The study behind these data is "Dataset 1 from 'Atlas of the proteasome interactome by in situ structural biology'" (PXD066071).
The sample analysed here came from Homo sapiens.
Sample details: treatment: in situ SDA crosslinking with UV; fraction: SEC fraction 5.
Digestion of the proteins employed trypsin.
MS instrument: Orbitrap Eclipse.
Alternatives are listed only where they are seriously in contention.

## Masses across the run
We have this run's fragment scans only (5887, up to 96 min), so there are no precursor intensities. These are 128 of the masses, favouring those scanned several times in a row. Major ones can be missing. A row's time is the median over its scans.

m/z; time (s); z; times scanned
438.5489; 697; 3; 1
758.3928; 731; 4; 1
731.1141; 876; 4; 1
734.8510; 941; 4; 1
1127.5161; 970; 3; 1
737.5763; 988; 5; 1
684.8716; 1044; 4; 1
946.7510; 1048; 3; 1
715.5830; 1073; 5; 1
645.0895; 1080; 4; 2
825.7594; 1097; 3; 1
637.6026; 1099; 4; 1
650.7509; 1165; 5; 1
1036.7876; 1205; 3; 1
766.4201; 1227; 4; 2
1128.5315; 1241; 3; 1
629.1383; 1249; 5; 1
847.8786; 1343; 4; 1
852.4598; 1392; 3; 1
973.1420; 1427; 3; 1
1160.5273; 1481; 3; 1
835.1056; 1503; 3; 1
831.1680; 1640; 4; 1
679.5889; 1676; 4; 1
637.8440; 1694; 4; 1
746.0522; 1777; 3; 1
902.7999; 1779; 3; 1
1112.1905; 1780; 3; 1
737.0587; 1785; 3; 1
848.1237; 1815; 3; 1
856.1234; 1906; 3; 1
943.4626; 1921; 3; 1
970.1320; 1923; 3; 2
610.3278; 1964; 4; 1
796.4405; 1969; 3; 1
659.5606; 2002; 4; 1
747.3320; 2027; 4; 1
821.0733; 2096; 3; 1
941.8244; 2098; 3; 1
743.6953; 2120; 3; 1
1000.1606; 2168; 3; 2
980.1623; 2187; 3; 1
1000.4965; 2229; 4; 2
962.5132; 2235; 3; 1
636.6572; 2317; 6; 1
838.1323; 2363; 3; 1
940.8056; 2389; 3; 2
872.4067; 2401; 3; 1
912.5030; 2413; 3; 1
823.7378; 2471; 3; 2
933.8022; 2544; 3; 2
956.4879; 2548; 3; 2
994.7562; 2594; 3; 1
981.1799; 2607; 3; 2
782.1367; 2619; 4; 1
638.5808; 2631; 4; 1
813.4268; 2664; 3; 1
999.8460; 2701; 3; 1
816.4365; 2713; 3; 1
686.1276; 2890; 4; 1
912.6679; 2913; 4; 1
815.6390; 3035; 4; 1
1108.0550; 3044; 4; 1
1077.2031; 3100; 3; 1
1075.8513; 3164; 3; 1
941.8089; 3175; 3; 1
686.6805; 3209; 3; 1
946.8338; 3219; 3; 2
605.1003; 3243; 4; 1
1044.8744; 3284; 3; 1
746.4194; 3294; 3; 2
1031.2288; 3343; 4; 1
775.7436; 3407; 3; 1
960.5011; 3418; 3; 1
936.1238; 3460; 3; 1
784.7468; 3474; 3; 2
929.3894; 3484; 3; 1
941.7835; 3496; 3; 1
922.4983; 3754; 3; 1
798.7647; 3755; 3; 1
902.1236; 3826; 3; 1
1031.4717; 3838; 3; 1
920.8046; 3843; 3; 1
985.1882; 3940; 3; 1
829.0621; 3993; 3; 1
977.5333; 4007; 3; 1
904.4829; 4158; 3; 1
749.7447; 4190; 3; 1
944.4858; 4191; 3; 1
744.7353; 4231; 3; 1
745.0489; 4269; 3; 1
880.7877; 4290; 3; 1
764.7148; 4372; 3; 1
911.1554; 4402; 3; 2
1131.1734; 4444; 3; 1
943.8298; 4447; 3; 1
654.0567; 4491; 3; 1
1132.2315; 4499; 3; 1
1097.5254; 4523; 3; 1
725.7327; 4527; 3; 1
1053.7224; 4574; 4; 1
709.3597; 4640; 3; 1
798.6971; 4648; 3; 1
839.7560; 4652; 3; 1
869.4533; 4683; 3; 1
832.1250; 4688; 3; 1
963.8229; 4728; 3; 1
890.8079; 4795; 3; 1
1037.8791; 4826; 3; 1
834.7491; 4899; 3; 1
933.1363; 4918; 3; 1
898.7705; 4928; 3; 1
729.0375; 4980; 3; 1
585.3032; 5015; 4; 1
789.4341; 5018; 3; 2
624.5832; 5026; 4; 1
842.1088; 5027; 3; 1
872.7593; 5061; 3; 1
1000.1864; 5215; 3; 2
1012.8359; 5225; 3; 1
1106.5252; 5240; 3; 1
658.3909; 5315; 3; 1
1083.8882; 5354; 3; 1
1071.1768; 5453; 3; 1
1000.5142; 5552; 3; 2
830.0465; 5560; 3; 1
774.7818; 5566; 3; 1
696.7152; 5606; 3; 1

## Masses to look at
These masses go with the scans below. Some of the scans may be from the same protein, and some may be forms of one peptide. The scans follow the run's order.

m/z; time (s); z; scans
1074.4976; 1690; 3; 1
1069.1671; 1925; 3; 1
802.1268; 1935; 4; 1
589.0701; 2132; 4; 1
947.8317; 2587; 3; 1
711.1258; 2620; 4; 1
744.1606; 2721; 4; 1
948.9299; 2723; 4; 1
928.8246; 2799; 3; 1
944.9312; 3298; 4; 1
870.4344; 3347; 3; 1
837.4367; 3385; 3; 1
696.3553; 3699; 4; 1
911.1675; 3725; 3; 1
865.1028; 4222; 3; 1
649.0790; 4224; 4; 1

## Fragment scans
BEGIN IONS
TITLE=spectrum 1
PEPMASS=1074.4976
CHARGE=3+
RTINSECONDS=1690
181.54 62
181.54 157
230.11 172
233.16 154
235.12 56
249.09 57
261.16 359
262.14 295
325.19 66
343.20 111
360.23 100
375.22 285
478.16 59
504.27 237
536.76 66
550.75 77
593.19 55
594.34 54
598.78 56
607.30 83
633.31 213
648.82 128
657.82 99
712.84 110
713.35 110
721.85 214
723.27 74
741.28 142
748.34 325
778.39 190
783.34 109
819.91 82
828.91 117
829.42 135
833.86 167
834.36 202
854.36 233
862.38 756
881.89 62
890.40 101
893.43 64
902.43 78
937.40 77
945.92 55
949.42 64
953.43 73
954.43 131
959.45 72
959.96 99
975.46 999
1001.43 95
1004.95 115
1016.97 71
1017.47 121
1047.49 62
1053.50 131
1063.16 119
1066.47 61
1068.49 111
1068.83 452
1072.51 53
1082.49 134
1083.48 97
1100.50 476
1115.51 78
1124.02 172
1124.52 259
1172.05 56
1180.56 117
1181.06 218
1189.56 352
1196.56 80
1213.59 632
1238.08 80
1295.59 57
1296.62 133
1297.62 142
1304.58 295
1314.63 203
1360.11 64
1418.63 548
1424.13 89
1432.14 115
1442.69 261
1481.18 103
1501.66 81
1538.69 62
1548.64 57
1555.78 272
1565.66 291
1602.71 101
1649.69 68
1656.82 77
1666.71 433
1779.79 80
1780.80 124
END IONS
Possible identities:
1. LFVPHC[Carbamidomethyl]C[Carbamidomethyl]SVITQLTM[Oxidation]NDDVLNDEELDK (confidence 99%)
Source protein: Proteasome activator complex subunit 4 (PSME4, Q14997)
Ion assignments:
  262.14 y2
  375.22 y3
  504.27 y4
  633.31 y5
  748.34 y6
  862.38 y7
  975.46 y8
  1189.56 y10
  1304.58 y11
  1418.63 y12
  1565.66 y13
  783.34 y13 2+
  1666.71 y14
  833.86 y14 2+
  1779.79 y15
  890.40 y15 2+
  954.43 y16 2+
  1004.95 y17 2+
  1481.18 y25 2+
  261.16 b2
  360.23 b3
  594.34 b5
  1001.43 b8
  1100.50 b9
  550.75 b9 2+
  1213.59 b10
  607.30 b10 2+
  1314.63 b11
  657.82 b11 2+
  1442.69 b12
  721.85 b12 2+
  1555.78 b13
  778.39 b13 2+
  1656.82 b14
  828.91 b14 2+
  902.43 b15 2+
  959.45 b16 2+
  1016.97 b17 2+
  1124.02 b19 2+
  1180.56 b20 2+
  1424.13 b24 2+
  1501.66 y13-CH4SO
  1548.64 y13-NH3
  1602.71 y14-CH4SO
  1649.69 y14-NH3
  881.89 y15-NH3 2+
  945.92 y16-NH3 2+
  1082.49 b9-H2O
  1296.62 b11-H2O
  648.82 b11-H2O 2+
  712.84 b12-H2O 2+
  819.91 b14-H2O 2+
  893.43 b15-H2O 2+
  1115.51 b19-NH3 2+
  1172.05 b20-NH3 2+
  233.16 a2
  1072.51 a9
  1068.49 precursor-H2O 3+
  1068.83 precursor-NH3 3+
  230.11 internal TQ
  235.12 internal PH
  249.09 internal TM[Oxidation]
  325.19 internal ITQ-H2O
  343.20 internal ITQ
  478.16 internal TM[Oxidation]ND
  741.28 internal PHC[Carbamidomethyl]C[Carbamidomethyl]SV
  713.35 b12-H2O 2+ iso1
  829.42 b14 2+ iso1
  834.36 y14 2+ iso1
  959.96 b16 2+ iso1
  1017.47 b17 2+ iso1
  1124.52 b19 2+ iso1
  1181.06 b20 2+ iso1
  1297.62 b11-H2O iso1
  1780.80 y15 iso1

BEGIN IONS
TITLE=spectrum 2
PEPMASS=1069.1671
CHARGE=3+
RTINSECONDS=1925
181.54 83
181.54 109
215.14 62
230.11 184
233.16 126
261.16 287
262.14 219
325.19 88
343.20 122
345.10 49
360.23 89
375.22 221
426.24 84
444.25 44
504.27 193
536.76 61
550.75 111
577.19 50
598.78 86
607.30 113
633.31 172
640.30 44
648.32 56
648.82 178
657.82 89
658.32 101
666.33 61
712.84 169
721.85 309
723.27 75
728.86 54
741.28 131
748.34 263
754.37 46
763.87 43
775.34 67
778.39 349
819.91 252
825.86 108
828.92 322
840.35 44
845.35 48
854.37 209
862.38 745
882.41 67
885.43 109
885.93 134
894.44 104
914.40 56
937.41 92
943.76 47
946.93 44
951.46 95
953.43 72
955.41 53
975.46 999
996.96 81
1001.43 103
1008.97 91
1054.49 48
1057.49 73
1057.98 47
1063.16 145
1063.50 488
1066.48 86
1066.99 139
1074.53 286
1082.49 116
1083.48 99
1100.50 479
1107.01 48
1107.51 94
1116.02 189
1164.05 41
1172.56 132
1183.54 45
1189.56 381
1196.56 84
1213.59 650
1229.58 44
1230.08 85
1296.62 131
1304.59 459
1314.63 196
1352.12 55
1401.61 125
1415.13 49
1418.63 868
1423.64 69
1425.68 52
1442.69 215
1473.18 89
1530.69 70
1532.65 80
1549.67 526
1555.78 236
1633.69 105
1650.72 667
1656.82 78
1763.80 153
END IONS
Compared with scan 1, the neutral mass is about 15.99 Da lighter. Shared peaks include scan 1's y4, y5, y6, y7, y8, y10, y11 and y12. Moved by the same mass, divided by the ion's charge: that scan's b15 2+ to 894.44, b16 2+ to 951.46, b17 2+ to 1008.97, b19 2+ to 1116.02, b20 2+ to 1172.56.
Possible identities:
1. LFVPHC[Carbamidomethyl]C[Carbamidomethyl]SVITQLTMNDDVLNDEELDK (confidence 99%)
Source protein: Proteasome activator complex subunit 4 (PSME4, Q14997)
Ion assignments:
  262.14 y2
  375.22 y3
  504.27 y4
  633.31 y5
  748.34 y6
  862.38 y7
  975.46 y8
  1074.53 y9
  1189.56 y10
  1304.59 y11
  1418.63 y12
  1549.67 y13
  775.34 y13 2+
  1650.72 y14
  825.86 y14 2+
  1763.80 y15
  882.41 y15 2+
  996.96 y17 2+
  1423.64 y24 2+
  1473.18 y25 2+
  261.16 b2
  360.23 b3
  754.37 b6
  914.40 b7
  1001.43 b8
  1100.50 b9
  550.75 b9 2+
  1213.59 b10
  607.30 b10 2+
  1314.63 b11
  657.82 b11 2+
  1442.69 b12
  721.85 b12 2+
  1555.78 b13
  778.39 b13 2+
  1656.82 b14
  828.92 b14 2+
  894.44 b15 2+
  951.46 b16 2+
  1008.97 b17 2+
  1066.48 b18 2+
  1116.02 b19 2+
  1172.56 b20 2+
  1229.58 b21 2+
  845.35 y7-NH3
  1401.61 y12-NH3
  1532.65 y13-NH3
  1633.69 y14-NH3
  1415.13 y24-NH3 2+
  1082.49 b9-H2O
  1296.62 b11-H2O
  648.82 b11-H2O 2+
  712.84 b12-H2O 2+
  819.91 b14-H2O 2+
  885.43 b15-H2O 2+
  1057.98 b18-NH3 2+
  1107.01 b19-H2O 2+
  1107.51 b19-NH3 2+
  1164.05 b20-NH3 2+
  233.16 a2
  1063.16 precursor-H2O 3+
  1063.50 precursor-NH3 3+
  215.14 internal IT
  230.11 internal TQ
  325.19 internal ITQ-H2O
  343.20 internal ITQ
  345.10 internal NDD
  444.25 internal TQLT
  741.28 internal PHC[Carbamidomethyl]C[Carbamidomethyl]SV
  658.32 b11 2+ iso1
  885.93 b15-H2O 2+ iso1
  1066.99 b18 2+ iso1
  1230.08 b21 2+ iso1

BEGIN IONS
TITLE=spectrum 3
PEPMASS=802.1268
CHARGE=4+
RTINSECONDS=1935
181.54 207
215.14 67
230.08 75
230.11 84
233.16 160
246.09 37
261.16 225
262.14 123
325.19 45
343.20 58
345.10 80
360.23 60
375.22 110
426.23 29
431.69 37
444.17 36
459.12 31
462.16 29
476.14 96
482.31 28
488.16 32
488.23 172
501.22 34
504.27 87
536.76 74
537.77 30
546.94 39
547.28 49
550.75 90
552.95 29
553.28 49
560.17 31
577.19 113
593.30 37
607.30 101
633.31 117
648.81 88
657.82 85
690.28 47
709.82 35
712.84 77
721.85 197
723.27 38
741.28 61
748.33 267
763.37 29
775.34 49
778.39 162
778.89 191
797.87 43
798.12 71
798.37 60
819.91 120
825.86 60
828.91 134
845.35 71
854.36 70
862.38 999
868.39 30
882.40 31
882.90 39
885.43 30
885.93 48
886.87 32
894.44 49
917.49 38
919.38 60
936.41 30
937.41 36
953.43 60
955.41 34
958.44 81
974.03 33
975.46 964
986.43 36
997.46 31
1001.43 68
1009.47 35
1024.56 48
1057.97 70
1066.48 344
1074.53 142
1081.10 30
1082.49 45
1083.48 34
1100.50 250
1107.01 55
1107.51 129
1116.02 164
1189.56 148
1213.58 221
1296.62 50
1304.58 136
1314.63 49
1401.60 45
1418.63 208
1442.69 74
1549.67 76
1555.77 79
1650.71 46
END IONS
Same neutral mass as scan 2, at another charge and at about the same time. Shared peaks include scan 2's y10, y11, y12, y13, y13 2+, y14, y14 2+ and y15 2+.
Possible identities:
1. LFVPHC[Carbamidomethyl]C[Carbamidomethyl]SVITQLTMNDDVLNDEELDK (confidence 99%)
Source protein: Proteasome activator complex subunit 4 (PSME4, Q14997)
Ion assignments:
  262.14 y2
  375.22 y3
  504.27 y4
  633.31 y5
  748.33 y6
  862.38 y7
  431.69 y7 2+
  975.46 y8
  488.23 y8 2+
  1074.53 y9
  537.77 y9 2+
  1189.56 y10
  1304.58 y11
  1418.63 y12
  709.82 y12 2+
  1549.67 y13
  775.34 y13 2+
  1650.71 y14
  825.86 y14 2+
  882.40 y15 2+
  261.16 b2
  360.23 b3
  1001.43 b8
  501.22 b8 2+
  1100.50 b9
  550.75 b9 2+
  1213.58 b10
  607.30 b10 2+
  1314.63 b11
  657.82 b11 2+
  1442.69 b12
  721.85 b12 2+
  1555.77 b13
  778.39 b13 2+
  828.91 b14 2+
  894.44 b15 2+
  1066.48 b18 2+
  1116.02 b19 2+
  845.35 y7-NH3
  958.44 y8-NH3
  1401.60 y12-NH3
  1082.49 b9-H2O
  1296.62 b11-H2O
  648.81 b11-H2O 2+
  712.84 b12-H2O 2+
  819.91 b14-H2O 2+
  885.43 b15-H2O 2+
  1057.97 b18-NH3 2+
  1107.01 b19-H2O 2+
  1107.51 b19-NH3 2+
  233.16 a2
  797.87 precursor-NH3 4+
  215.14 internal IT
  230.08 internal ND
  230.11 internal TQ
  246.09 internal MN
  325.19 internal ITQ-H2O
  343.20 internal ITQ
  345.10 internal NDD
  444.17 internal NDDV
  462.16 internal TMND
  476.14 internal MNDD
  488.16 internal NDEE
  741.28 internal PHC[Carbamidomethyl]C[Carbamidomethyl]SV
  778.89 b13 2+ iso1
  798.12 precursor-NH3 4+ iso1
  798.37 precursor-NH3 4+ iso2
  882.90 y15 2+ iso1
  885.93 b15-H2O 2+ iso1

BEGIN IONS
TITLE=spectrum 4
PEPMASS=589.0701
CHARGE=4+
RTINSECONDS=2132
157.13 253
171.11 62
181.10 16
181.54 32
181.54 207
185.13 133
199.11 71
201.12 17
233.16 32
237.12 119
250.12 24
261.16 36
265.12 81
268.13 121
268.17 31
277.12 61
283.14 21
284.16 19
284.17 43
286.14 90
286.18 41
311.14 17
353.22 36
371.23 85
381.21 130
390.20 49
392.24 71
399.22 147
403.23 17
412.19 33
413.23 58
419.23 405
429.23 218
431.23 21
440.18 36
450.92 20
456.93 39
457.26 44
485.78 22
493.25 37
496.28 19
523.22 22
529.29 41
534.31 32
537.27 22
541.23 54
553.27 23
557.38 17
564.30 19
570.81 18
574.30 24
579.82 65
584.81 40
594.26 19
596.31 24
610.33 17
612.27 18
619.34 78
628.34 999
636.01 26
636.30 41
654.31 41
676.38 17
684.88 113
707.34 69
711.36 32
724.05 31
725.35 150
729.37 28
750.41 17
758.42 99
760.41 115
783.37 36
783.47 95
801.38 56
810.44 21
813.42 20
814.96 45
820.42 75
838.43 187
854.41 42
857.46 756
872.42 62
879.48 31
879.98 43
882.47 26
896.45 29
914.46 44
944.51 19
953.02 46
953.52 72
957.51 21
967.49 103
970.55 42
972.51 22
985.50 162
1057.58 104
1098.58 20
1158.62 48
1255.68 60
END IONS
Possible identities:
1. AITYFEIFLPTSLPPELHHK (confidence 99%)
Source protein: Proteasome activator complex subunit 4 (PSME4, Q14997)
Ion assignments:
  284.17 y2
  534.31 y4
  760.41 y6
  857.46 y7
  429.23 y7 2+
  970.55 y8
  485.78 y8 2+
  1057.58 y9
  529.29 y9 2+
  1158.62 y10
  579.82 y10 2+
  1255.68 y11
  628.34 y11 2+
  419.23 y11 3+
  684.88 y12 2+
  456.93 y12 3+
  758.42 y13 2+
  814.96 y14 2+
  879.48 y15 2+
  953.02 y16 2+
  185.13 b2
  286.18 b3
  596.31 b5
  725.35 b6
  838.43 b7
  985.50 b8
  1098.58 b9
  953.52 y8-NH3
  570.81 y10-H2O 2+
  619.34 y11-H2O 2+
  268.17 b3-H2O
  431.23 b4-H2O
  707.34 b6-H2O
  820.42 b7-H2O
  967.49 b8-H2O
  157.13 a2
  810.44 a7
  957.51 a8
  584.81 precursor-NH3 4+
  171.11 internal PT-CO
  181.10 internal PT-H2O
  199.11 internal PT
  201.12 internal SL
  233.16 internal IF-CO
  237.12 internal TY-CO
  261.16 internal IF
  265.12 internal TY
  268.13 internal PTS-H2O
  277.12 internal FE
  283.14 internal YF-CO
  286.14 internal PTS
  311.14 internal YF
  390.20 internal FEI
  399.22 internal LPTS
  412.19 internal TYF
  440.18 internal YFE
  496.28 internal PTSLP
  537.27 internal FEIF
  541.23 internal TYFE
  553.27 internal YFEI
  574.30 internal PPELH
  711.36 internal PPELHH
  457.26 y12 3+ iso1
  879.98 y15 2+ iso1

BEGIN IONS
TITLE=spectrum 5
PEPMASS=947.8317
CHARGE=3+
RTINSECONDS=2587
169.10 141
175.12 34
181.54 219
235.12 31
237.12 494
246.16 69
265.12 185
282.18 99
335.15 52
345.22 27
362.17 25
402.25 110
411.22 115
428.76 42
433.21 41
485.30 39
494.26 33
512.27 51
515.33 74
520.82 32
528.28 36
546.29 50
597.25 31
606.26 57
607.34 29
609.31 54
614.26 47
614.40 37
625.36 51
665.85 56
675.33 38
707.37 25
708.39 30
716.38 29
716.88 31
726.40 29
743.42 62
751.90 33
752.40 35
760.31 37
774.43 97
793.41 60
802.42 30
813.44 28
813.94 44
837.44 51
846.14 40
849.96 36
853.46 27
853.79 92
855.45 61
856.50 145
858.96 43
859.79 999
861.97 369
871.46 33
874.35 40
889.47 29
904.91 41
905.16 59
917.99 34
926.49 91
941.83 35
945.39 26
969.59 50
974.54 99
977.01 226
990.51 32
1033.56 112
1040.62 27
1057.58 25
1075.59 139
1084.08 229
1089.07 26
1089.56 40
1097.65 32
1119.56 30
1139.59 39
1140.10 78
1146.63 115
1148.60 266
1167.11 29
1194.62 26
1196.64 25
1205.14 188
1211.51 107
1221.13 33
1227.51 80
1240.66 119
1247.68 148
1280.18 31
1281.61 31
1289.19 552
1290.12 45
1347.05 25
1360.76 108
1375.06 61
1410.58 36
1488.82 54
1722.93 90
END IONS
Possible identities:
1. TYPALETLTEPHQLTATLSC[Carbamidomethyl]VIGVAR (confidence 99%)
Source protein: Proteasome activator complex subunit 4 (PSME4, Q14997)
Ion assignments:
  175.12 y1
  246.16 y2
  345.22 y3
  402.25 y4
  515.33 y5
  614.40 y6
  774.43 y7
  974.54 y9
  1075.59 y10
  1146.63 y11
  1247.68 y12
  1360.76 y13
  1488.82 y14
  813.44 y15 2+
  1722.93 y16
  861.97 y16 2+
  926.49 y17 2+
  977.01 y18 2+
  1033.56 y19 2+
  1084.08 y20 2+
  1148.60 y21 2+
  1205.14 y22 2+
  1240.66 y23 2+
  1289.19 y24 2+
  859.79 y24 3+
  265.12 b2
  362.17 b3
  433.21 b4
  546.29 b5
  675.33 b6
  889.47 b8
  990.51 b9
  1119.56 b10
  1057.58 y10-H2O
  853.46 y16-NH3 2+
  917.99 y17-NH3 2+
  1139.59 y21-H2O 2+
  1140.10 y21-NH3 2+
  1196.64 y22-NH3 2+
  1280.18 y24-H2O 2+
  528.28 b5-H2O
  871.46 b8-H2O
  237.12 a2
  941.83 precursor-H2O 3+
  169.10 internal PA
  235.12 internal PH
  282.18 internal PAL
  411.22 internal PALE
  512.27 internal PALET
  625.36 internal PALETL
  813.94 y15 2+ iso1

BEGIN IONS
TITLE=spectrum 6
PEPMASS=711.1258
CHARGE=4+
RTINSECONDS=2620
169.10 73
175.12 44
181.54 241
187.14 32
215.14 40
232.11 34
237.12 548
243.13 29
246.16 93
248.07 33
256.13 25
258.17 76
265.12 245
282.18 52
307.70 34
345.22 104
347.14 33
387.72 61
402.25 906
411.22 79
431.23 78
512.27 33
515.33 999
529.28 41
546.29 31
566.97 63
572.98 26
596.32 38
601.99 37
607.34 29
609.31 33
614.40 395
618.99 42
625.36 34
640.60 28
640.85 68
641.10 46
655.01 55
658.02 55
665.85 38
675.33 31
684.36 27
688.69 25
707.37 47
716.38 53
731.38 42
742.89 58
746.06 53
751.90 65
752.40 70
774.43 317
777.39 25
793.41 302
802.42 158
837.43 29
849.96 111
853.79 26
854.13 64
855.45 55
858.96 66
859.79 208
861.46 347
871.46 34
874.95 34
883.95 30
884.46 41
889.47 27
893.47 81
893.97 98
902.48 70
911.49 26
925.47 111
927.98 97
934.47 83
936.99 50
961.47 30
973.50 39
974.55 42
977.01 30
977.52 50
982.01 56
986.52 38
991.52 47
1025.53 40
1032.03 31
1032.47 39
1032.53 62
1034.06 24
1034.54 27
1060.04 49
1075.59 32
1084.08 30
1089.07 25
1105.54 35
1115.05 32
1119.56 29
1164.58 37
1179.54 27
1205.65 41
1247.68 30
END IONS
Same neutral mass as scan 5, at another charge. Recurring here: scan 5's y6, y7, y9, y10, y12, y18 2+, y20 2+ and y24 3+.
Possible identities:
1. TYPALETLTEPHQLTATLSC[Carbamidomethyl]VIGVAR (confidence 99%)
Source protein: Proteasome activator complex subunit 4 (PSME4, Q14997)
Ion assignments:
  175.12 y1
  246.16 y2
  345.22 y3
  402.25 y4
  515.33 y5
  258.17 y5 2+
  614.40 y6
  307.70 y6 2+
  774.43 y7
  387.72 y7 2+
  861.46 y8
  431.23 y8 2+
  974.55 y9
  1075.59 y10
  1247.68 y12
  977.01 y18 2+
  1084.08 y20 2+
  859.79 y24 3+
  265.12 b2
  546.29 b5
  675.33 b6
  889.47 b8
  1119.56 b10
  883.95 b16 2+
  934.47 b17 2+
  1034.54 b19 2+
  871.46 b8-H2O
  874.95 b16-H2O 2+
  925.47 b17-H2O 2+
  982.01 b18-H2O 2+
  1025.53 b19-H2O 2+
  1105.54 b20-H2O 2+
  237.12 a2
  169.10 internal PA
  187.14 internal TL-CO
  215.14 internal TL
  243.13 internal LE
  248.07 internal SC[Carbamidomethyl]
  282.18 internal PAL
  347.14 internal SC[Carbamidomethyl]V
  411.22 internal PALE
  512.27 internal PALET
  625.36 internal PALETL
  884.46 b16 2+ iso1
  977.52 y18 2+ iso1

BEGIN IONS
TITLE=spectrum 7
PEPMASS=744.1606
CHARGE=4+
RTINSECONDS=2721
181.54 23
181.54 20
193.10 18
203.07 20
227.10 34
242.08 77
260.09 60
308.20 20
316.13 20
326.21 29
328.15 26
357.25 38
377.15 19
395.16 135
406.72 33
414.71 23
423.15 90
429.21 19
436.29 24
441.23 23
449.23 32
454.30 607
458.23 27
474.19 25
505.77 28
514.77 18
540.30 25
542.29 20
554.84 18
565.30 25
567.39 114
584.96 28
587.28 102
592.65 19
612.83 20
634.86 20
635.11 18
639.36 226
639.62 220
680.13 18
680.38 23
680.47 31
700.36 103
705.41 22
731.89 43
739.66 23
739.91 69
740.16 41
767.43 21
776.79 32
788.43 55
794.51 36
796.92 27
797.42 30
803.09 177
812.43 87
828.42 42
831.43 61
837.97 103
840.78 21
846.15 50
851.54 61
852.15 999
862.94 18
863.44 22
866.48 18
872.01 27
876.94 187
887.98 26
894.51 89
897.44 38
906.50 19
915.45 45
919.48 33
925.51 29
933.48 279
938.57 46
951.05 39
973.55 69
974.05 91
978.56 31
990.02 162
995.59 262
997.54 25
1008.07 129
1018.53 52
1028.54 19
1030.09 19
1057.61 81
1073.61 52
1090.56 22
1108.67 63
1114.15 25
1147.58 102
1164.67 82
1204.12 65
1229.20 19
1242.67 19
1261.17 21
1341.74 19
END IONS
Possible identities:
1. SRDDILQSLTIVHNC[Carbamidomethyl]LIGSGNLLPPLK (confidence 99%)
Source protein: Proteasome activator complex subunit 4 (PSME4, Q14997)
Ion assignments:
  357.25 y3
  454.30 y4
  567.39 y5
  680.47 y6
  794.51 y7
  851.54 y8
  938.57 y9
  995.59 y10
  1108.67 y11
  554.84 y11 2+
  866.48 y16 2+
  973.55 y18 2+
  1030.09 y19 2+
  1073.61 y20 2+
  474.19 b4
  587.28 b5
  700.36 b6
  828.42 b7
  414.71 b7 2+
  915.45 b8
  458.23 b8 2+
  1028.54 b9
  514.77 b9 2+
  565.30 b10 2+
  1242.67 b11
  1341.74 b12
  739.91 b13 2+
  796.92 b14 2+
  876.94 b15 2+
  584.96 b15 3+
  933.48 b16 2+
  990.02 b17 2+
  1018.53 b18 2+
  1090.56 b20 2+
  1147.58 b21 2+
  1204.12 b22 2+
  803.09 b22 3+
  840.78 b23 3+
  436.29 y4-H2O
  978.56 y10-NH3
  897.44 b8-H2O
  449.23 b8-H2O 2+
  505.77 b9-H2O 2+
  612.83 b11-H2O 2+
  739.66 precursor-H2O 4+
  308.20 internal LPP
  316.13 internal GSGN
  797.42 b14 2+ iso1
  974.05 y18 2+ iso1

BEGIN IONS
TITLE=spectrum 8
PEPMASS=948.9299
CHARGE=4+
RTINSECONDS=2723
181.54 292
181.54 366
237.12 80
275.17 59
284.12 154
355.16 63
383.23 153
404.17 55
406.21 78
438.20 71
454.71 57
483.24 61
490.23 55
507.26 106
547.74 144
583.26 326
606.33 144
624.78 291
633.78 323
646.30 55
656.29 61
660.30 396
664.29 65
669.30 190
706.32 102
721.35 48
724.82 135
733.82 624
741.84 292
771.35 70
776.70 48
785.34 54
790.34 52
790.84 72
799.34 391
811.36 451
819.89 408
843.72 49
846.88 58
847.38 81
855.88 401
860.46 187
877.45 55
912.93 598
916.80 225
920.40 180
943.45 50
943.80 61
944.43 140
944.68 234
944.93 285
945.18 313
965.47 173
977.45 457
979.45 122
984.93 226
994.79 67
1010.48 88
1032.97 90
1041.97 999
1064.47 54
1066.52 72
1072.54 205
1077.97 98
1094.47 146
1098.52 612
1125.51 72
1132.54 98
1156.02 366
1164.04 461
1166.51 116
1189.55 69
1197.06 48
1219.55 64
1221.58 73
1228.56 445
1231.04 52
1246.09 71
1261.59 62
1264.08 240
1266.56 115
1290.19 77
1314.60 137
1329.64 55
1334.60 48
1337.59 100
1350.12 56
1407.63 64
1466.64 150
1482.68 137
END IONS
Possible identities:
1. SC[Carbamidomethyl]RPYFPADATAEMLEEWRPLM[Oxidation]C[Carbamidomethyl]PFDVTMQK (confidence 99%)
Source protein: Proteasome activator complex subunit 4 (PSME4, Q14997)
Ion assignments:
  275.17 y2
  406.21 y3
  507.26 y4
  606.33 y5
  721.35 y6
  965.47 y8
  483.24 y8 2+
  1125.51 y9
  1482.68 y12
  741.84 y12 2+
  819.89 y13 2+
  912.93 y14 2+
  977.45 y15 2+
  1041.97 y16 2+
  1098.52 y17 2+
  1164.04 y18 2+
  1228.56 y19 2+
  1264.08 y20 2+
  1314.60 y21 2+
  1350.12 y22 2+
  1407.63 y23 2+
  994.79 y25 3+
  404.17 b3
  664.29 b5
  811.36 b6
  454.71 b7 2+
  979.45 b8
  490.23 b8 2+
  1094.47 b9
  547.74 b9 2+
  583.26 b10 2+
  1266.56 b11
  633.78 b11 2+
  1337.59 b12
  669.30 b12 2+
  1466.64 b13
  733.82 b13 2+
  799.34 b14 2+
  855.88 b15 2+
  920.40 b16 2+
  984.93 b17 2+
  1077.97 b18 2+
  1156.02 b19 2+
  1334.60 b22 2+
  1032.97 y16-H2O 2+
  1066.52 y17-CH4SO 2+
  1219.55 y19-H2O 2+
  624.78 b11-H2O 2+
  660.30 b12-H2O 2+
  724.82 b13-H2O 2+
  790.34 b14-H2O 2+
  846.88 b15-H2O 2+
  944.43 precursor-H2O 4+
  944.68 precursor-NH3 4+
  284.12 internal PAD
  355.16 internal PADA
  790.84 b14-H2O 2+ iso1
  847.38 b15-H2O 2+ iso1
  944.93 precursor-NH3 4+ iso1
  945.18 precursor-NH3 4+ iso2

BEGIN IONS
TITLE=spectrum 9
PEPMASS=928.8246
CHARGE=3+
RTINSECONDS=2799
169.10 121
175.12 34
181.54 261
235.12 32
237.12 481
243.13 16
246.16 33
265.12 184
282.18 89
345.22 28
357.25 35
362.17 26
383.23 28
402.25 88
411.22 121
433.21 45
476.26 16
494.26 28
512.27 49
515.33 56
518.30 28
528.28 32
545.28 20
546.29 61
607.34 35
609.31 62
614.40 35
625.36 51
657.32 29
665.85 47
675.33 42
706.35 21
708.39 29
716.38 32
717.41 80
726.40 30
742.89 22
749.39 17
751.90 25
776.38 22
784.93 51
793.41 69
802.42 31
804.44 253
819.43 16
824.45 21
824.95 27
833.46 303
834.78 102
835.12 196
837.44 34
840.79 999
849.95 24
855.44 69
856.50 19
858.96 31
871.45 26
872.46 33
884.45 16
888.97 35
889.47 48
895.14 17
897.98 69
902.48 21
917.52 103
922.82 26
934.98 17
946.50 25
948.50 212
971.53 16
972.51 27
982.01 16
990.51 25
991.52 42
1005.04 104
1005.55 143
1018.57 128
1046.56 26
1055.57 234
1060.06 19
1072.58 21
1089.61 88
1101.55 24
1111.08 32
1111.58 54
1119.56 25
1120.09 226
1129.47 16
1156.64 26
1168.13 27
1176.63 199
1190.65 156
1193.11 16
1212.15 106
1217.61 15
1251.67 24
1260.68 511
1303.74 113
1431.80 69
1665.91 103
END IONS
Against scan 5, the neutral mass is about 57.02 Da lighter. Shared peaks include scan 5's b9, b10, y1, y2, y3, y4, y5 and y6. Shifted by that mass: that scan's y7 to 717.41, y9 to 917.52, y10 to 1018.57, y11 to 1089.61, y12 to 1190.65.
Possible identities:
1. TYPALETLTEPHQLTATLSCVIGVAR (confidence 99%)
Source protein: Proteasome activator complex subunit 4 (PSME4, Q14997)
Ion assignments:
  175.12 y1
  246.16 y2
  345.22 y3
  402.25 y4
  515.33 y5
  614.40 y6
  717.41 y7
  804.44 y8
  917.52 y9
  1018.57 y10
  1089.61 y11
  1190.65 y12
  1303.74 y13
  1431.80 y14
  784.93 y15 2+
  1665.91 y16
  833.46 y16 2+
  897.98 y17 2+
  948.50 y18 2+
  1005.04 y19 2+
  1055.57 y20 2+
  1120.09 y21 2+
  1176.63 y22 2+
  1212.15 y23 2+
  1260.68 y24 2+
  840.79 y24 3+
  895.14 y25 3+
  265.12 b2
  362.17 b3
  433.21 b4
  546.29 b5
  675.33 b6
  776.38 b7
  889.47 b8
  990.51 b9
  1119.56 b10
  1072.58 y11-NH3
  824.45 y16-H2O 2+
  824.95 y16-NH3 2+
  888.97 y17-H2O 2+
  1046.56 y20-H2O 2+
  1111.08 y21-H2O 2+
  1111.58 y21-NH3 2+
  1168.13 y22-NH3 2+
  1251.67 y24-H2O 2+
  528.28 b5-H2O
  657.32 b6-H2O
  871.45 b8-H2O
  972.51 b9-H2O
  1101.55 b10-H2O
  982.01 b18-H2O 2+
  237.12 a2
  518.30 a5
  922.82 precursor-H2O 3+
  169.10 internal PA
  235.12 internal PH
  243.13 internal LE
  282.18 internal PAL
  411.22 internal PALE
  476.26 internal PHQL
  512.27 internal PALET
  625.36 internal PALETL
  1005.55 y19 2+ iso1

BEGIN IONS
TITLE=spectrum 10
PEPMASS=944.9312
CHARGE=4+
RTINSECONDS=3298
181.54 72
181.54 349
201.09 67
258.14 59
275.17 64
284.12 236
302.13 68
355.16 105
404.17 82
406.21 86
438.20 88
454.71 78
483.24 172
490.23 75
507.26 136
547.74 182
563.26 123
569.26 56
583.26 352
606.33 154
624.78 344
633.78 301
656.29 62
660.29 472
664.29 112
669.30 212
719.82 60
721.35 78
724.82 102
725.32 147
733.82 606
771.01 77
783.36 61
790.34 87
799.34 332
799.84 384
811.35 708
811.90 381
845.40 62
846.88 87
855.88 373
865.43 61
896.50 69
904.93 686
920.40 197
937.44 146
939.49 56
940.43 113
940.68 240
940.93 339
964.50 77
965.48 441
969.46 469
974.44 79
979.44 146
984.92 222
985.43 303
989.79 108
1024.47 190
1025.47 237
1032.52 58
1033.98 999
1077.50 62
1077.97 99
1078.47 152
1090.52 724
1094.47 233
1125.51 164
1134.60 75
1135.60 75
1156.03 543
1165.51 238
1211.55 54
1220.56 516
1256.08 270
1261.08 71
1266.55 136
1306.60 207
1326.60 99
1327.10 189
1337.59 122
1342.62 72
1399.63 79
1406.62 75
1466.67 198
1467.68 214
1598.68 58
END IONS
Relative to scan 8, this peptide measures about 15.99 Da lighter. The peaks in common include scan 8's y2, y3, y4, y5, y6, y8, y8 2+ and y9. Shifted by that mass, divided by the ion's charge: that scan's b22 2+ to 1326.60, y12 to 1466.67, y13 2+ to 811.90, y14 2+ to 904.93, y15 2+ to 969.46.
Possible identities:
1. SC[Carbamidomethyl]RPYFPADATAEMLEEWRPLMC[Carbamidomethyl]PFDVTMQK (confidence 99%)
Source protein: Proteasome activator complex subunit 4 (PSME4, Q14997)
Ion assignments:
  275.17 y2
  406.21 y3
  507.26 y4
  606.33 y5
  721.35 y6
  965.48 y8
  483.24 y8 2+
  1125.51 y9
  563.26 y9 2+
  1466.67 y12
  811.90 y13 2+
  904.93 y14 2+
  969.46 y15 2+
  1033.98 y16 2+
  1090.52 y17 2+
  1220.56 y19 2+
  1256.08 y20 2+
  1306.60 y21 2+
  1399.63 y23 2+
  404.17 b3
  664.29 b5
  811.35 b6
  454.71 b7 2+
  979.44 b8
  490.23 b8 2+
  1094.47 b9
  547.74 b9 2+
  1165.51 b10
  583.26 b10 2+
  1266.55 b11
  633.78 b11 2+
  1337.59 b12
  669.30 b12 2+
  733.82 b13 2+
  799.34 b14 2+
  855.88 b15 2+
  920.40 b16 2+
  984.92 b17 2+
  1077.97 b18 2+
  771.01 b19 3+
  1261.08 b21 2+
  1326.60 b22 2+
  1406.62 b23 2+
  258.14 y2-NH3
  1211.55 y19-H2O 2+
  624.78 b11-H2O 2+
  660.29 b12-H2O 2+
  724.82 b13-H2O 2+
  790.34 b14-H2O 2+
  846.88 b15-H2O 2+
  783.36 a6
  940.43 precursor-H2O 4+
  940.68 precursor-NH3 4+
  201.09 internal AE
  284.12 internal PAD
  302.13 internal TAE
  355.16 internal PADA
  725.32 b13-H2O 2+ iso1
  799.84 b14 2+ iso1
  940.93 precursor-NH3 4+ iso1
  985.43 b17 2+ iso1
  1078.47 b18 2+ iso1
  1327.10 b22 2+ iso1
  1467.68 y12 iso1

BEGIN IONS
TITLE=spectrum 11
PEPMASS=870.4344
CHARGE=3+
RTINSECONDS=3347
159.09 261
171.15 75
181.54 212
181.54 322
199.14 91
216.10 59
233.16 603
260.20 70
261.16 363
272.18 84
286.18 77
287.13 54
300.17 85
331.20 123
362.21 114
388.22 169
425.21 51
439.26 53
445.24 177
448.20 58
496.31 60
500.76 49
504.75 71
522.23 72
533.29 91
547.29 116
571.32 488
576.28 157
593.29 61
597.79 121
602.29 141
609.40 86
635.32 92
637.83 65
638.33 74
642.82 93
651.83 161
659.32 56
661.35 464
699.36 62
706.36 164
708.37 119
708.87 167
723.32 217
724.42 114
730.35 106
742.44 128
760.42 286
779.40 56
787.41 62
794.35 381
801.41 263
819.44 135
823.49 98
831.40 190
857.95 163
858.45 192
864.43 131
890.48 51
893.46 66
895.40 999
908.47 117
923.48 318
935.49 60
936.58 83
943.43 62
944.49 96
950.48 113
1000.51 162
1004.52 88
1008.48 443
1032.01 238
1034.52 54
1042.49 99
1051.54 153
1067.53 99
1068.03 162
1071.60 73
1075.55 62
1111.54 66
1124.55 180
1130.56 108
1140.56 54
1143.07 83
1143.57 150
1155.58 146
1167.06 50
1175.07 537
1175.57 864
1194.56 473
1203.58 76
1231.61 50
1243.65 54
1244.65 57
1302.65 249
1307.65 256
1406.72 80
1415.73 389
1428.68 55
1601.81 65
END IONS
Possible identities:
1. FLTNAYDIGHAVIWITAM[Oxidation]MGGPSK (confidence 95%)
Source protein: Proteasome activator complex subunit 4 (PSME4, Q14997)
Ion assignments:
  331.20 y3
  388.22 y4
  445.24 y5
  576.28 y6
  723.32 y7
  794.35 y8
  895.40 y9
  448.20 y9 2+
  1008.48 y10
  504.75 y10 2+
  1194.56 y11
  597.79 y11 2+
  1307.65 y12
  1406.72 y13
  950.48 y18 2+
  1032.01 y19 2+
  1067.53 y20 2+
  1124.55 y21 2+
  1175.07 y22 2+
  1231.61 y23 2+
  261.16 b2
  362.21 b3
  547.29 b5
  1203.58 b11
  602.29 b11 2+
  1302.65 b12
  651.83 b12 2+
  1415.73 b13
  708.37 b13 2+
  1601.81 b14
  801.41 b14 2+
  857.95 b15 2+
  908.47 b16 2+
  1111.54 b20 2+
  659.32 y7-CH4SO
  730.35 y8-CH4SO
  831.40 y9-CH4SO
  944.49 y10-CH4SO
  1130.56 y11-CH4SO
  1243.65 y12-CH4SO
  1143.07 y22-CH4SO 2+
  593.29 b11-H2O 2+
  642.82 b12-H2O 2+
  699.36 b13-H2O 2+
  935.49 b17-NH3 2+
  233.16 a2
  864.43 precursor-H2O 3+
  216.10 internal TN
  272.18 internal IW-CO
  286.18 internal ITA
  287.13 internal TNA
  300.17 internal IW
  159.09 imm(W)
  708.87 b13 2+ iso1
  858.45 b15 2+ iso1
  1068.03 y20 2+ iso1
  1143.57 y22-CH4SO 2+ iso1
  1175.57 y22 2+ iso1
  1244.65 y12-CH4SO iso1

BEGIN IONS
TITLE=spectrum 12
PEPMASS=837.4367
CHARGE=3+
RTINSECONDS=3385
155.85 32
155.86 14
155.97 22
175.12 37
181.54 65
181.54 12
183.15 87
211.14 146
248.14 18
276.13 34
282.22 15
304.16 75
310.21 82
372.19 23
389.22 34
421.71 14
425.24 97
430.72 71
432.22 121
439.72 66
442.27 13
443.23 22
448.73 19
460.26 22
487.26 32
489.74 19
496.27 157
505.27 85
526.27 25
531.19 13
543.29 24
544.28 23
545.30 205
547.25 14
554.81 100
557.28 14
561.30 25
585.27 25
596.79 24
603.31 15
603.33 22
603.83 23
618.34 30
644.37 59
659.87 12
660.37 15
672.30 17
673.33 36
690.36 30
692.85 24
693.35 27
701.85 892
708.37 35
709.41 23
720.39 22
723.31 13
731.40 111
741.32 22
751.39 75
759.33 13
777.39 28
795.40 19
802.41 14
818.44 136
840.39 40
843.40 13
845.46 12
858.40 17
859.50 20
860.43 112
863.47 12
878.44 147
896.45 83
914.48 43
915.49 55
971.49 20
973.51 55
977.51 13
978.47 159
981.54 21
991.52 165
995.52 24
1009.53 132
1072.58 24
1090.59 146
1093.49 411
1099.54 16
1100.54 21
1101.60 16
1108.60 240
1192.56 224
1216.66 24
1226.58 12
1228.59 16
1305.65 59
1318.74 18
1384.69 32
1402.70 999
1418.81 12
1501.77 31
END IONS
Possible identities:
1. QFIATFSTLVPLVDC[Carbamidomethyl]SSVLQER (confidence 99%)
Source protein: Proteasome activator complex subunit 4 (PSME4, Q14997)
Ion assignments:
  175.12 y1
  304.16 y2
  432.22 y3
  545.30 y4
  644.37 y5
  731.40 y6
  818.44 y7
  978.47 y8
  489.74 y8 2+
  1093.49 y9
  547.25 y9 2+
  1192.56 y10
  596.79 y10 2+
  1305.65 y11
  1402.70 y12
  701.85 y12 2+
  1501.77 y13
  751.39 y13 2+
  276.13 b2
  389.22 b3
  460.26 b4
  561.30 b5
  708.37 b6
  795.40 b7
  896.45 b8
  1009.53 b9
  1108.60 b10
  1318.74 b12
  1384.69 y12-H2O
  692.85 y12-H2O 2+
  372.19 b3-NH3
  443.23 b4-NH3
  543.29 b5-H2O
  544.28 b5-NH3
  690.36 b6-H2O
  777.39 b7-H2O
  878.44 b8-H2O
  991.52 b9-H2O
  1090.59 b10-H2O
  248.14 a2
  981.54 a9
  183.15 internal PL-CO
  211.14 internal PL
  310.21 internal LVP
  425.24 internal PLVD
  585.27 internal PLVDC[Carbamidomethyl]
  672.30 internal PLVDC[Carbamidomethyl]S
  693.35 y12-H2O 2+ iso1

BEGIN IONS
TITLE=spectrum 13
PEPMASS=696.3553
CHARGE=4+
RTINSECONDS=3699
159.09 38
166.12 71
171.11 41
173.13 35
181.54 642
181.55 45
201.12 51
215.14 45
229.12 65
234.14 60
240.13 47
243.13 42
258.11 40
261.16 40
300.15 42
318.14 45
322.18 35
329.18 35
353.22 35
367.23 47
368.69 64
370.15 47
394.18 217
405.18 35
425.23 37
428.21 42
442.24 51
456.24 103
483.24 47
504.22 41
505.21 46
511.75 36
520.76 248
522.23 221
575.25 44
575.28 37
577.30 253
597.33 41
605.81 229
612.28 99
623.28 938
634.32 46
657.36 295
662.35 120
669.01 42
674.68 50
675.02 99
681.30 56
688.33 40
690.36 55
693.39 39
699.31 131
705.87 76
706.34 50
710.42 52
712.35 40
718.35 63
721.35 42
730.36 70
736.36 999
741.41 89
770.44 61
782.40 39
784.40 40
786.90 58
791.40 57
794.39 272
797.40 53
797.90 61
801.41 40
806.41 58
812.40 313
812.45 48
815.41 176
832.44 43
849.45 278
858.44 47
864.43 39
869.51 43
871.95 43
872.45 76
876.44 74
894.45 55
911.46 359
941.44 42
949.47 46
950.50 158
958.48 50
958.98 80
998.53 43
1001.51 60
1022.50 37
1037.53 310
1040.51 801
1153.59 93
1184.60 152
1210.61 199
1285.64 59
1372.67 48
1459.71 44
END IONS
Possible identities:
1. MTHLESLVELGLSSTFSTILTQC[Carbamidomethyl]SK (confidence 99%)
Source protein: Proteasome activator complex subunit 4 (PSME4, Q14997)
Ion assignments:
  234.14 y2
  394.18 y3
  522.23 y4
  623.28 y5
  736.36 y6
  368.69 y6 2+
  849.45 y7
  425.23 y7 2+
  950.50 y8
  1037.53 y9
  1184.60 y10
  1285.64 y11
  1372.67 y12
  1459.71 y13
  730.36 y13 2+
  786.90 y14 2+
  815.41 y15 2+
  871.95 y16 2+
  370.15 b3
  483.24 b4
  612.28 b5
  699.31 b6
  812.40 b7
  911.46 b8
  456.24 b8 2+
  1040.51 b9
  520.76 b9 2+
  1153.59 b10
  577.30 b10 2+
  1210.61 b11
  605.81 b11 2+
  662.35 b12 2+
  705.87 b13 2+
  504.22 y4-H2O
  505.21 y4-NH3
  718.35 y6-H2O
  634.32 y11-H2O 2+
  721.35 y13-H2O 2+
  806.41 y15-H2O 2+
  681.30 b6-H2O
  794.39 b7-H2O
  1022.50 b9-H2O
  511.75 b9-H2O 2+
  864.43 b16-H2O 2+
  958.48 b18-H2O 2+
  784.40 a7
  171.11 internal LG
  173.13 internal SL-CO
  201.12 internal SL
  215.14 internal TI
  229.12 internal VE
  243.13 internal LE
  300.15 internal ELG
  872.45 y16 2+ iso1
  958.98 b18-H2O 2+ iso1

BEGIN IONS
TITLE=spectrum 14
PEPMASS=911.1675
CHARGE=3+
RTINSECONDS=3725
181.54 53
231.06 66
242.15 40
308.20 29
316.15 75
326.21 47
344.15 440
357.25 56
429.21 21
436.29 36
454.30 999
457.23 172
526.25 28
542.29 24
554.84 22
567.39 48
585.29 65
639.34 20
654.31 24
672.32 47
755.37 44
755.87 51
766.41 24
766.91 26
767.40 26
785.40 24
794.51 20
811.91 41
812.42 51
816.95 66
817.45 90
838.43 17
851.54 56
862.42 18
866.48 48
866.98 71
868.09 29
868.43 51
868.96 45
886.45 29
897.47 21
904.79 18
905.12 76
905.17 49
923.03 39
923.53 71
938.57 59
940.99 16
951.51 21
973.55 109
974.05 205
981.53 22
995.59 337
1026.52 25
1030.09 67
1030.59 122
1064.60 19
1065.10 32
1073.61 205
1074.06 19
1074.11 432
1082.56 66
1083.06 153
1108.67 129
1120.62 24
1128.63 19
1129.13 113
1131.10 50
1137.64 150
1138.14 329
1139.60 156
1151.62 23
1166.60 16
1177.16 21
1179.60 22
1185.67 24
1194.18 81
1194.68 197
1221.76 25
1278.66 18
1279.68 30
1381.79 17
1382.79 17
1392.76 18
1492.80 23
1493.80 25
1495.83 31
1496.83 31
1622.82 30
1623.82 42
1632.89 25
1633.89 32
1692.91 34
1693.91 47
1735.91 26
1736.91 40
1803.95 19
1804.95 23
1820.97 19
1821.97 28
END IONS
Possible identities:
1. DDILQSLTIVHNC[Carbamidomethyl]LIGSGNLLPPLK isolated at M+1 (confidence 99%)
Source protein: Proteasome activator complex subunit 4 (PSME4, Q14997)
Ion assignments:
  357.25 y3
  454.30 y4
  567.39 y5
  794.51 y7
  851.54 y8
  938.57 y9
  995.59 y10
  1108.67 y11
  554.84 y11 2+
  1221.76 y12
  1381.79 y13
  1495.83 y14
  1632.89 y15
  816.95 y15 2+
  866.48 y16 2+
  923.03 y17 2+
  973.55 y18 2+
  1030.09 y19 2+
  1073.61 y20 2+
  1137.64 y21 2+
  1194.18 y22 2+
  231.06 b2
  344.15 b3
  457.23 b4
  585.29 b5
  672.32 b6
  785.40 b7
  886.45 b8
  755.37 b13 2+
  1622.82 b14
  811.91 b14 2+
  1735.91 b15
  1082.56 b20 2+
  436.29 y4-H2O
  1064.60 y20-H2O 2+
  1065.10 y20-NH3 2+
  1128.63 y21-H2O 2+
  1129.13 y21-NH3 2+
  1185.67 y22-NH3 2+
  654.31 b6-H2O
  767.40 b7-H2O
  981.53 b9-H2O
  316.15 a3
  905.17 precursor-NH3 3+
  242.15 internal LQ
  308.20 internal LPP
  755.87 b13 2+ iso1
  812.42 b14 2+ iso1
  817.45 y15 2+ iso1
  866.98 y16 2+ iso1
  923.53 y17 2+ iso1
  974.05 y18 2+ iso1
  1030.59 y19 2+ iso1
  1074.11 y20 2+ iso1
  1083.06 b20 2+ iso1
  1138.14 y21 2+ iso1
  1194.68 y22 2+ iso1
  1382.79 y13 iso1
  1496.83 y14 iso1
  1623.82 b14 iso1
  1633.89 y15 iso1
  1736.91 b15 iso1

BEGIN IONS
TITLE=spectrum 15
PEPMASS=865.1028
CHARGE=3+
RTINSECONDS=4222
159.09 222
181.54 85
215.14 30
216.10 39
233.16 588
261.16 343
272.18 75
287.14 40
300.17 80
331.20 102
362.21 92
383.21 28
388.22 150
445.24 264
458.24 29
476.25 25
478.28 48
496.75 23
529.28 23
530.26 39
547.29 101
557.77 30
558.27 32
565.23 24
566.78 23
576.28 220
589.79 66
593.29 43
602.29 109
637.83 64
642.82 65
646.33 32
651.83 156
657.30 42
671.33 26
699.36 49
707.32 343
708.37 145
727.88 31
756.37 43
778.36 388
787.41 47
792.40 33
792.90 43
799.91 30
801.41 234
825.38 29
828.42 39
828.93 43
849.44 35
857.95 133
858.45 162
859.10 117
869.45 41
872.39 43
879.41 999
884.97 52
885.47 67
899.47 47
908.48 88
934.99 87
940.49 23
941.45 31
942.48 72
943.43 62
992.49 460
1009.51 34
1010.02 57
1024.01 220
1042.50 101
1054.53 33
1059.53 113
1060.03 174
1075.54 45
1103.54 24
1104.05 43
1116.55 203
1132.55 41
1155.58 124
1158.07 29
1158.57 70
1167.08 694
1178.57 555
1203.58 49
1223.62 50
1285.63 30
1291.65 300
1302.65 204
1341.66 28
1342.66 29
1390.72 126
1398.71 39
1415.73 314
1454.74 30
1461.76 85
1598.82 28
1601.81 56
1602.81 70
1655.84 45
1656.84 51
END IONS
Against scan 11, this peptide measures about 15.99 Da lighter. Shared peaks include that scan's b14, b14 2+, b15 2+, b16 2+, y3, y4, y5 and y6. Moved by the same mass, divided by the ion's charge: that scan's b20 2+ to 1103.54, y7 to 707.32, y8 to 778.36, y9 to 879.41, y10 to 992.49.
Possible identities:
1. FLTNAYDIGHAVIWITAMMGGPSK (confidence 99%)
Source protein: Proteasome activator complex subunit 4 (PSME4, Q14997)
Ion assignments:
  331.20 y3
  388.22 y4
  445.24 y5
  576.28 y6
  707.32 y7
  778.36 y8
  879.41 y9
  992.49 y10
  496.75 y10 2+
  1178.57 y11
  589.79 y11 2+
  1291.65 y12
  646.33 y12 2+
  1390.72 y13
  1461.76 y14
  1598.82 y15
  799.91 y15 2+
  1655.84 y16
  828.42 y16 2+
  884.97 y17 2+
  942.48 y18 2+
  1024.01 y19 2+
  1059.53 y20 2+
  1116.55 y21 2+
  1167.08 y22 2+
  1223.62 y23 2+
  261.16 b2
  362.21 b3
  476.25 b4
  547.29 b5
  825.38 b7
  1132.55 b10
  566.78 b10 2+
  1203.58 b11
  602.29 b11 2+
  1302.65 b12
  651.83 b12 2+
  1415.73 b13
  708.37 b13 2+
  1601.81 b14
  801.41 b14 2+
  857.95 b15 2+
  908.48 b16 2+
  1009.51 b18 2+
  1103.54 b20 2+
  558.27 y6-H2O
  1158.07 y22-H2O 2+
  1158.57 y22-NH3 2+
  458.24 b4-H2O
  529.28 b5-H2O
  530.26 b5-NH3
  557.77 b10-H2O 2+
  593.29 b11-H2O 2+
  1285.63 b12-NH3
  642.82 b12-H2O 2+
  1398.71 b13-NH3
  699.36 b13-H2O 2+
  792.40 b14-H2O 2+
  792.90 b14-NH3 2+
  849.44 b15-NH3 2+
  899.47 b16-H2O 2+
  934.99 b17-H2O 2+
  233.16 a2
  859.10 precursor-H2O 3+
  215.14 internal LT
  216.10 internal TN
  272.18 internal IW-CO
  287.14 internal TNA
  300.17 internal IW
  159.09 imm(W)
  828.93 y16 2+ iso1
  858.45 b15 2+ iso1
  885.47 y17 2+ iso1
  1010.02 b18 2+ iso1
  1060.03 y20 2+ iso1
  1104.05 b20 2+ iso1
  1602.81 b14 iso1
  1656.84 y16 iso1

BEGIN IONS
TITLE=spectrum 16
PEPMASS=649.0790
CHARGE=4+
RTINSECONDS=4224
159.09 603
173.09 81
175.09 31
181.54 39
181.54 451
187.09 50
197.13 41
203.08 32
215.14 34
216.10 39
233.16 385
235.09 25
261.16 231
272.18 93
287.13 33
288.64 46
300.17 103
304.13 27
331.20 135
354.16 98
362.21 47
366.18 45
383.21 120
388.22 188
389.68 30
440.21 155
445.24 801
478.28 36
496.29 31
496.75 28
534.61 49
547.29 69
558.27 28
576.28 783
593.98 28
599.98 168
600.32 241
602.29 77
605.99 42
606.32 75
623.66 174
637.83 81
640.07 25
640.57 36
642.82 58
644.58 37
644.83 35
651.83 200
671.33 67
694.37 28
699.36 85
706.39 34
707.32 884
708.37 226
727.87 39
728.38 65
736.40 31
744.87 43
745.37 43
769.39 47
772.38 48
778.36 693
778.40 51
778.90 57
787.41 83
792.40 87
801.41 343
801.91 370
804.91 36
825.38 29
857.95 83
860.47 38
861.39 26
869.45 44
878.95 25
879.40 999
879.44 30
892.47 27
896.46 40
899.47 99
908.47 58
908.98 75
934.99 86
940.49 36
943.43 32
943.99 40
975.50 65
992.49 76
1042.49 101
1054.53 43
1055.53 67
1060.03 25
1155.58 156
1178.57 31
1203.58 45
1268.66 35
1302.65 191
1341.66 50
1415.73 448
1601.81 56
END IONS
The same neutral mass as scan 15, at another charge and at about the same time. The peaks in common include scan 15's y5, y6, y7, y8, y9, y10, y10 2+ and y11.
Possible identities:
1. FLTNAYDIGHAVIWITAMMGGPSK (confidence 99%)
Source protein: Proteasome activator complex subunit 4 (PSME4, Q14997)
Ion assignments:
  331.20 y3
  388.22 y4
  445.24 y5
  576.28 y6
  288.64 y6 2+
  707.32 y7
  354.16 y7 2+
  778.36 y8
  389.68 y8 2+
  879.40 y9
  440.21 y9 2+
  992.49 y10
  496.75 y10 2+
  1178.57 y11
  261.16 b2
  362.21 b3
  547.29 b5
  825.38 b7
  1203.58 b11
  602.29 b11 2+
  1302.65 b12
  651.83 b12 2+
  1415.73 b13
  708.37 b13 2+
  1601.81 b14
  801.41 b14 2+
  857.95 b15 2+
  908.47 b16 2+
  943.99 b17 2+
  558.27 y6-H2O
  861.39 y9-H2O
  642.82 b12-H2O 2+
  699.36 b13-H2O 2+
  792.40 b14-H2O 2+
  899.47 b16-H2O 2+
  934.99 b17-H2O 2+
  233.16 a2
  644.58 precursor-H2O 4+
  644.83 precursor-NH3 4+
  173.09 internal TA
  175.09 internal AM-CO
  197.13 internal LT-H2O
  203.08 internal AM
  215.14 internal LT
  216.10 internal TN
  272.18 internal IW-CO
  287.13 internal TNA
  300.17 internal IW
  304.13 internal TAM
  159.09 imm(W)
  801.91 b14 2+ iso1
  908.98 b16 2+ iso1

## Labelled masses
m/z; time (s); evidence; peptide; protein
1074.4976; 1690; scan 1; LFVPHC[Carbamidomethyl]C[Carbamidomethyl]SVITQLTM[Oxidation]NDDVLNDEELDK; PSME4
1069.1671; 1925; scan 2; LFVPHC[Carbamidomethyl]C[Carbamidomethyl]SVITQLTMNDDVLNDEELDK; PSME4
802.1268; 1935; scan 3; LFVPHC[Carbamidomethyl]C[Carbamidomethyl]SVITQLTMNDDVLNDEELDK; PSME4
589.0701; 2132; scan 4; AITYFEIFLPTSLPPELHHK; PSME4
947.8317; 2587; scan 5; TYPALETLTEPHQLTATLSC[Carbamidomethyl]VIGVAR; PSME4
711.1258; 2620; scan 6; TYPALETLTEPHQLTATLSC[Carbamidomethyl]VIGVAR; PSME4
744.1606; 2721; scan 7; SRDDILQSLTIVHNC[Carbamidomethyl]LIGSGNLLPPLK; PSME4
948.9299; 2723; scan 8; SC[Carbamidomethyl]RPYFPADATAEMLEEWRPLM[Oxidation]C[Carbamidomethyl]PFDVTMQK; PSME4
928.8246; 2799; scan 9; TYPALETLTEPHQLTATLSCVIGVAR; PSME4
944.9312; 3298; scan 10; SC[Carbamidomethyl]RPYFPADATAEMLEEWRPLMC[Carbamidomethyl]PFDVTMQK; PSME4
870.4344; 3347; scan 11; FLTNAYDIGHAVIWITAM[Oxidation]MGGPSK; PSME4
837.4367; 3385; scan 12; QFIATFSTLVPLVDC[Carbamidomethyl]SSVLQER; PSME4
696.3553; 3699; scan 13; MTHLESLVELGLSSTFSTILTQC[Carbamidomethyl]SK; PSME4
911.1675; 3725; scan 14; DDILQSLTIVHNC[Carbamidomethyl]LIGSGNLLPPLK isolated at M+1; PSME4
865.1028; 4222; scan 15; FLTNAYDIGHAVIWITAMMGGPSK; PSME4
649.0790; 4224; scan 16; FLTNAYDIGHAVIWITAMMGGPSK; PSME4

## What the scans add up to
- Scans 1, 2, 3, 4, 5, 6, 7, 8, 9, 10, 11, 12, 13, 14, 15 and 16: 9 peptides of Proteasome activator complex subunit 4 (PSME4, Q14997). These scans cover residues 179-229, 301-324, 440-465, 505-526, 575-599, 645-671 and 806-832 of its 1843 residues.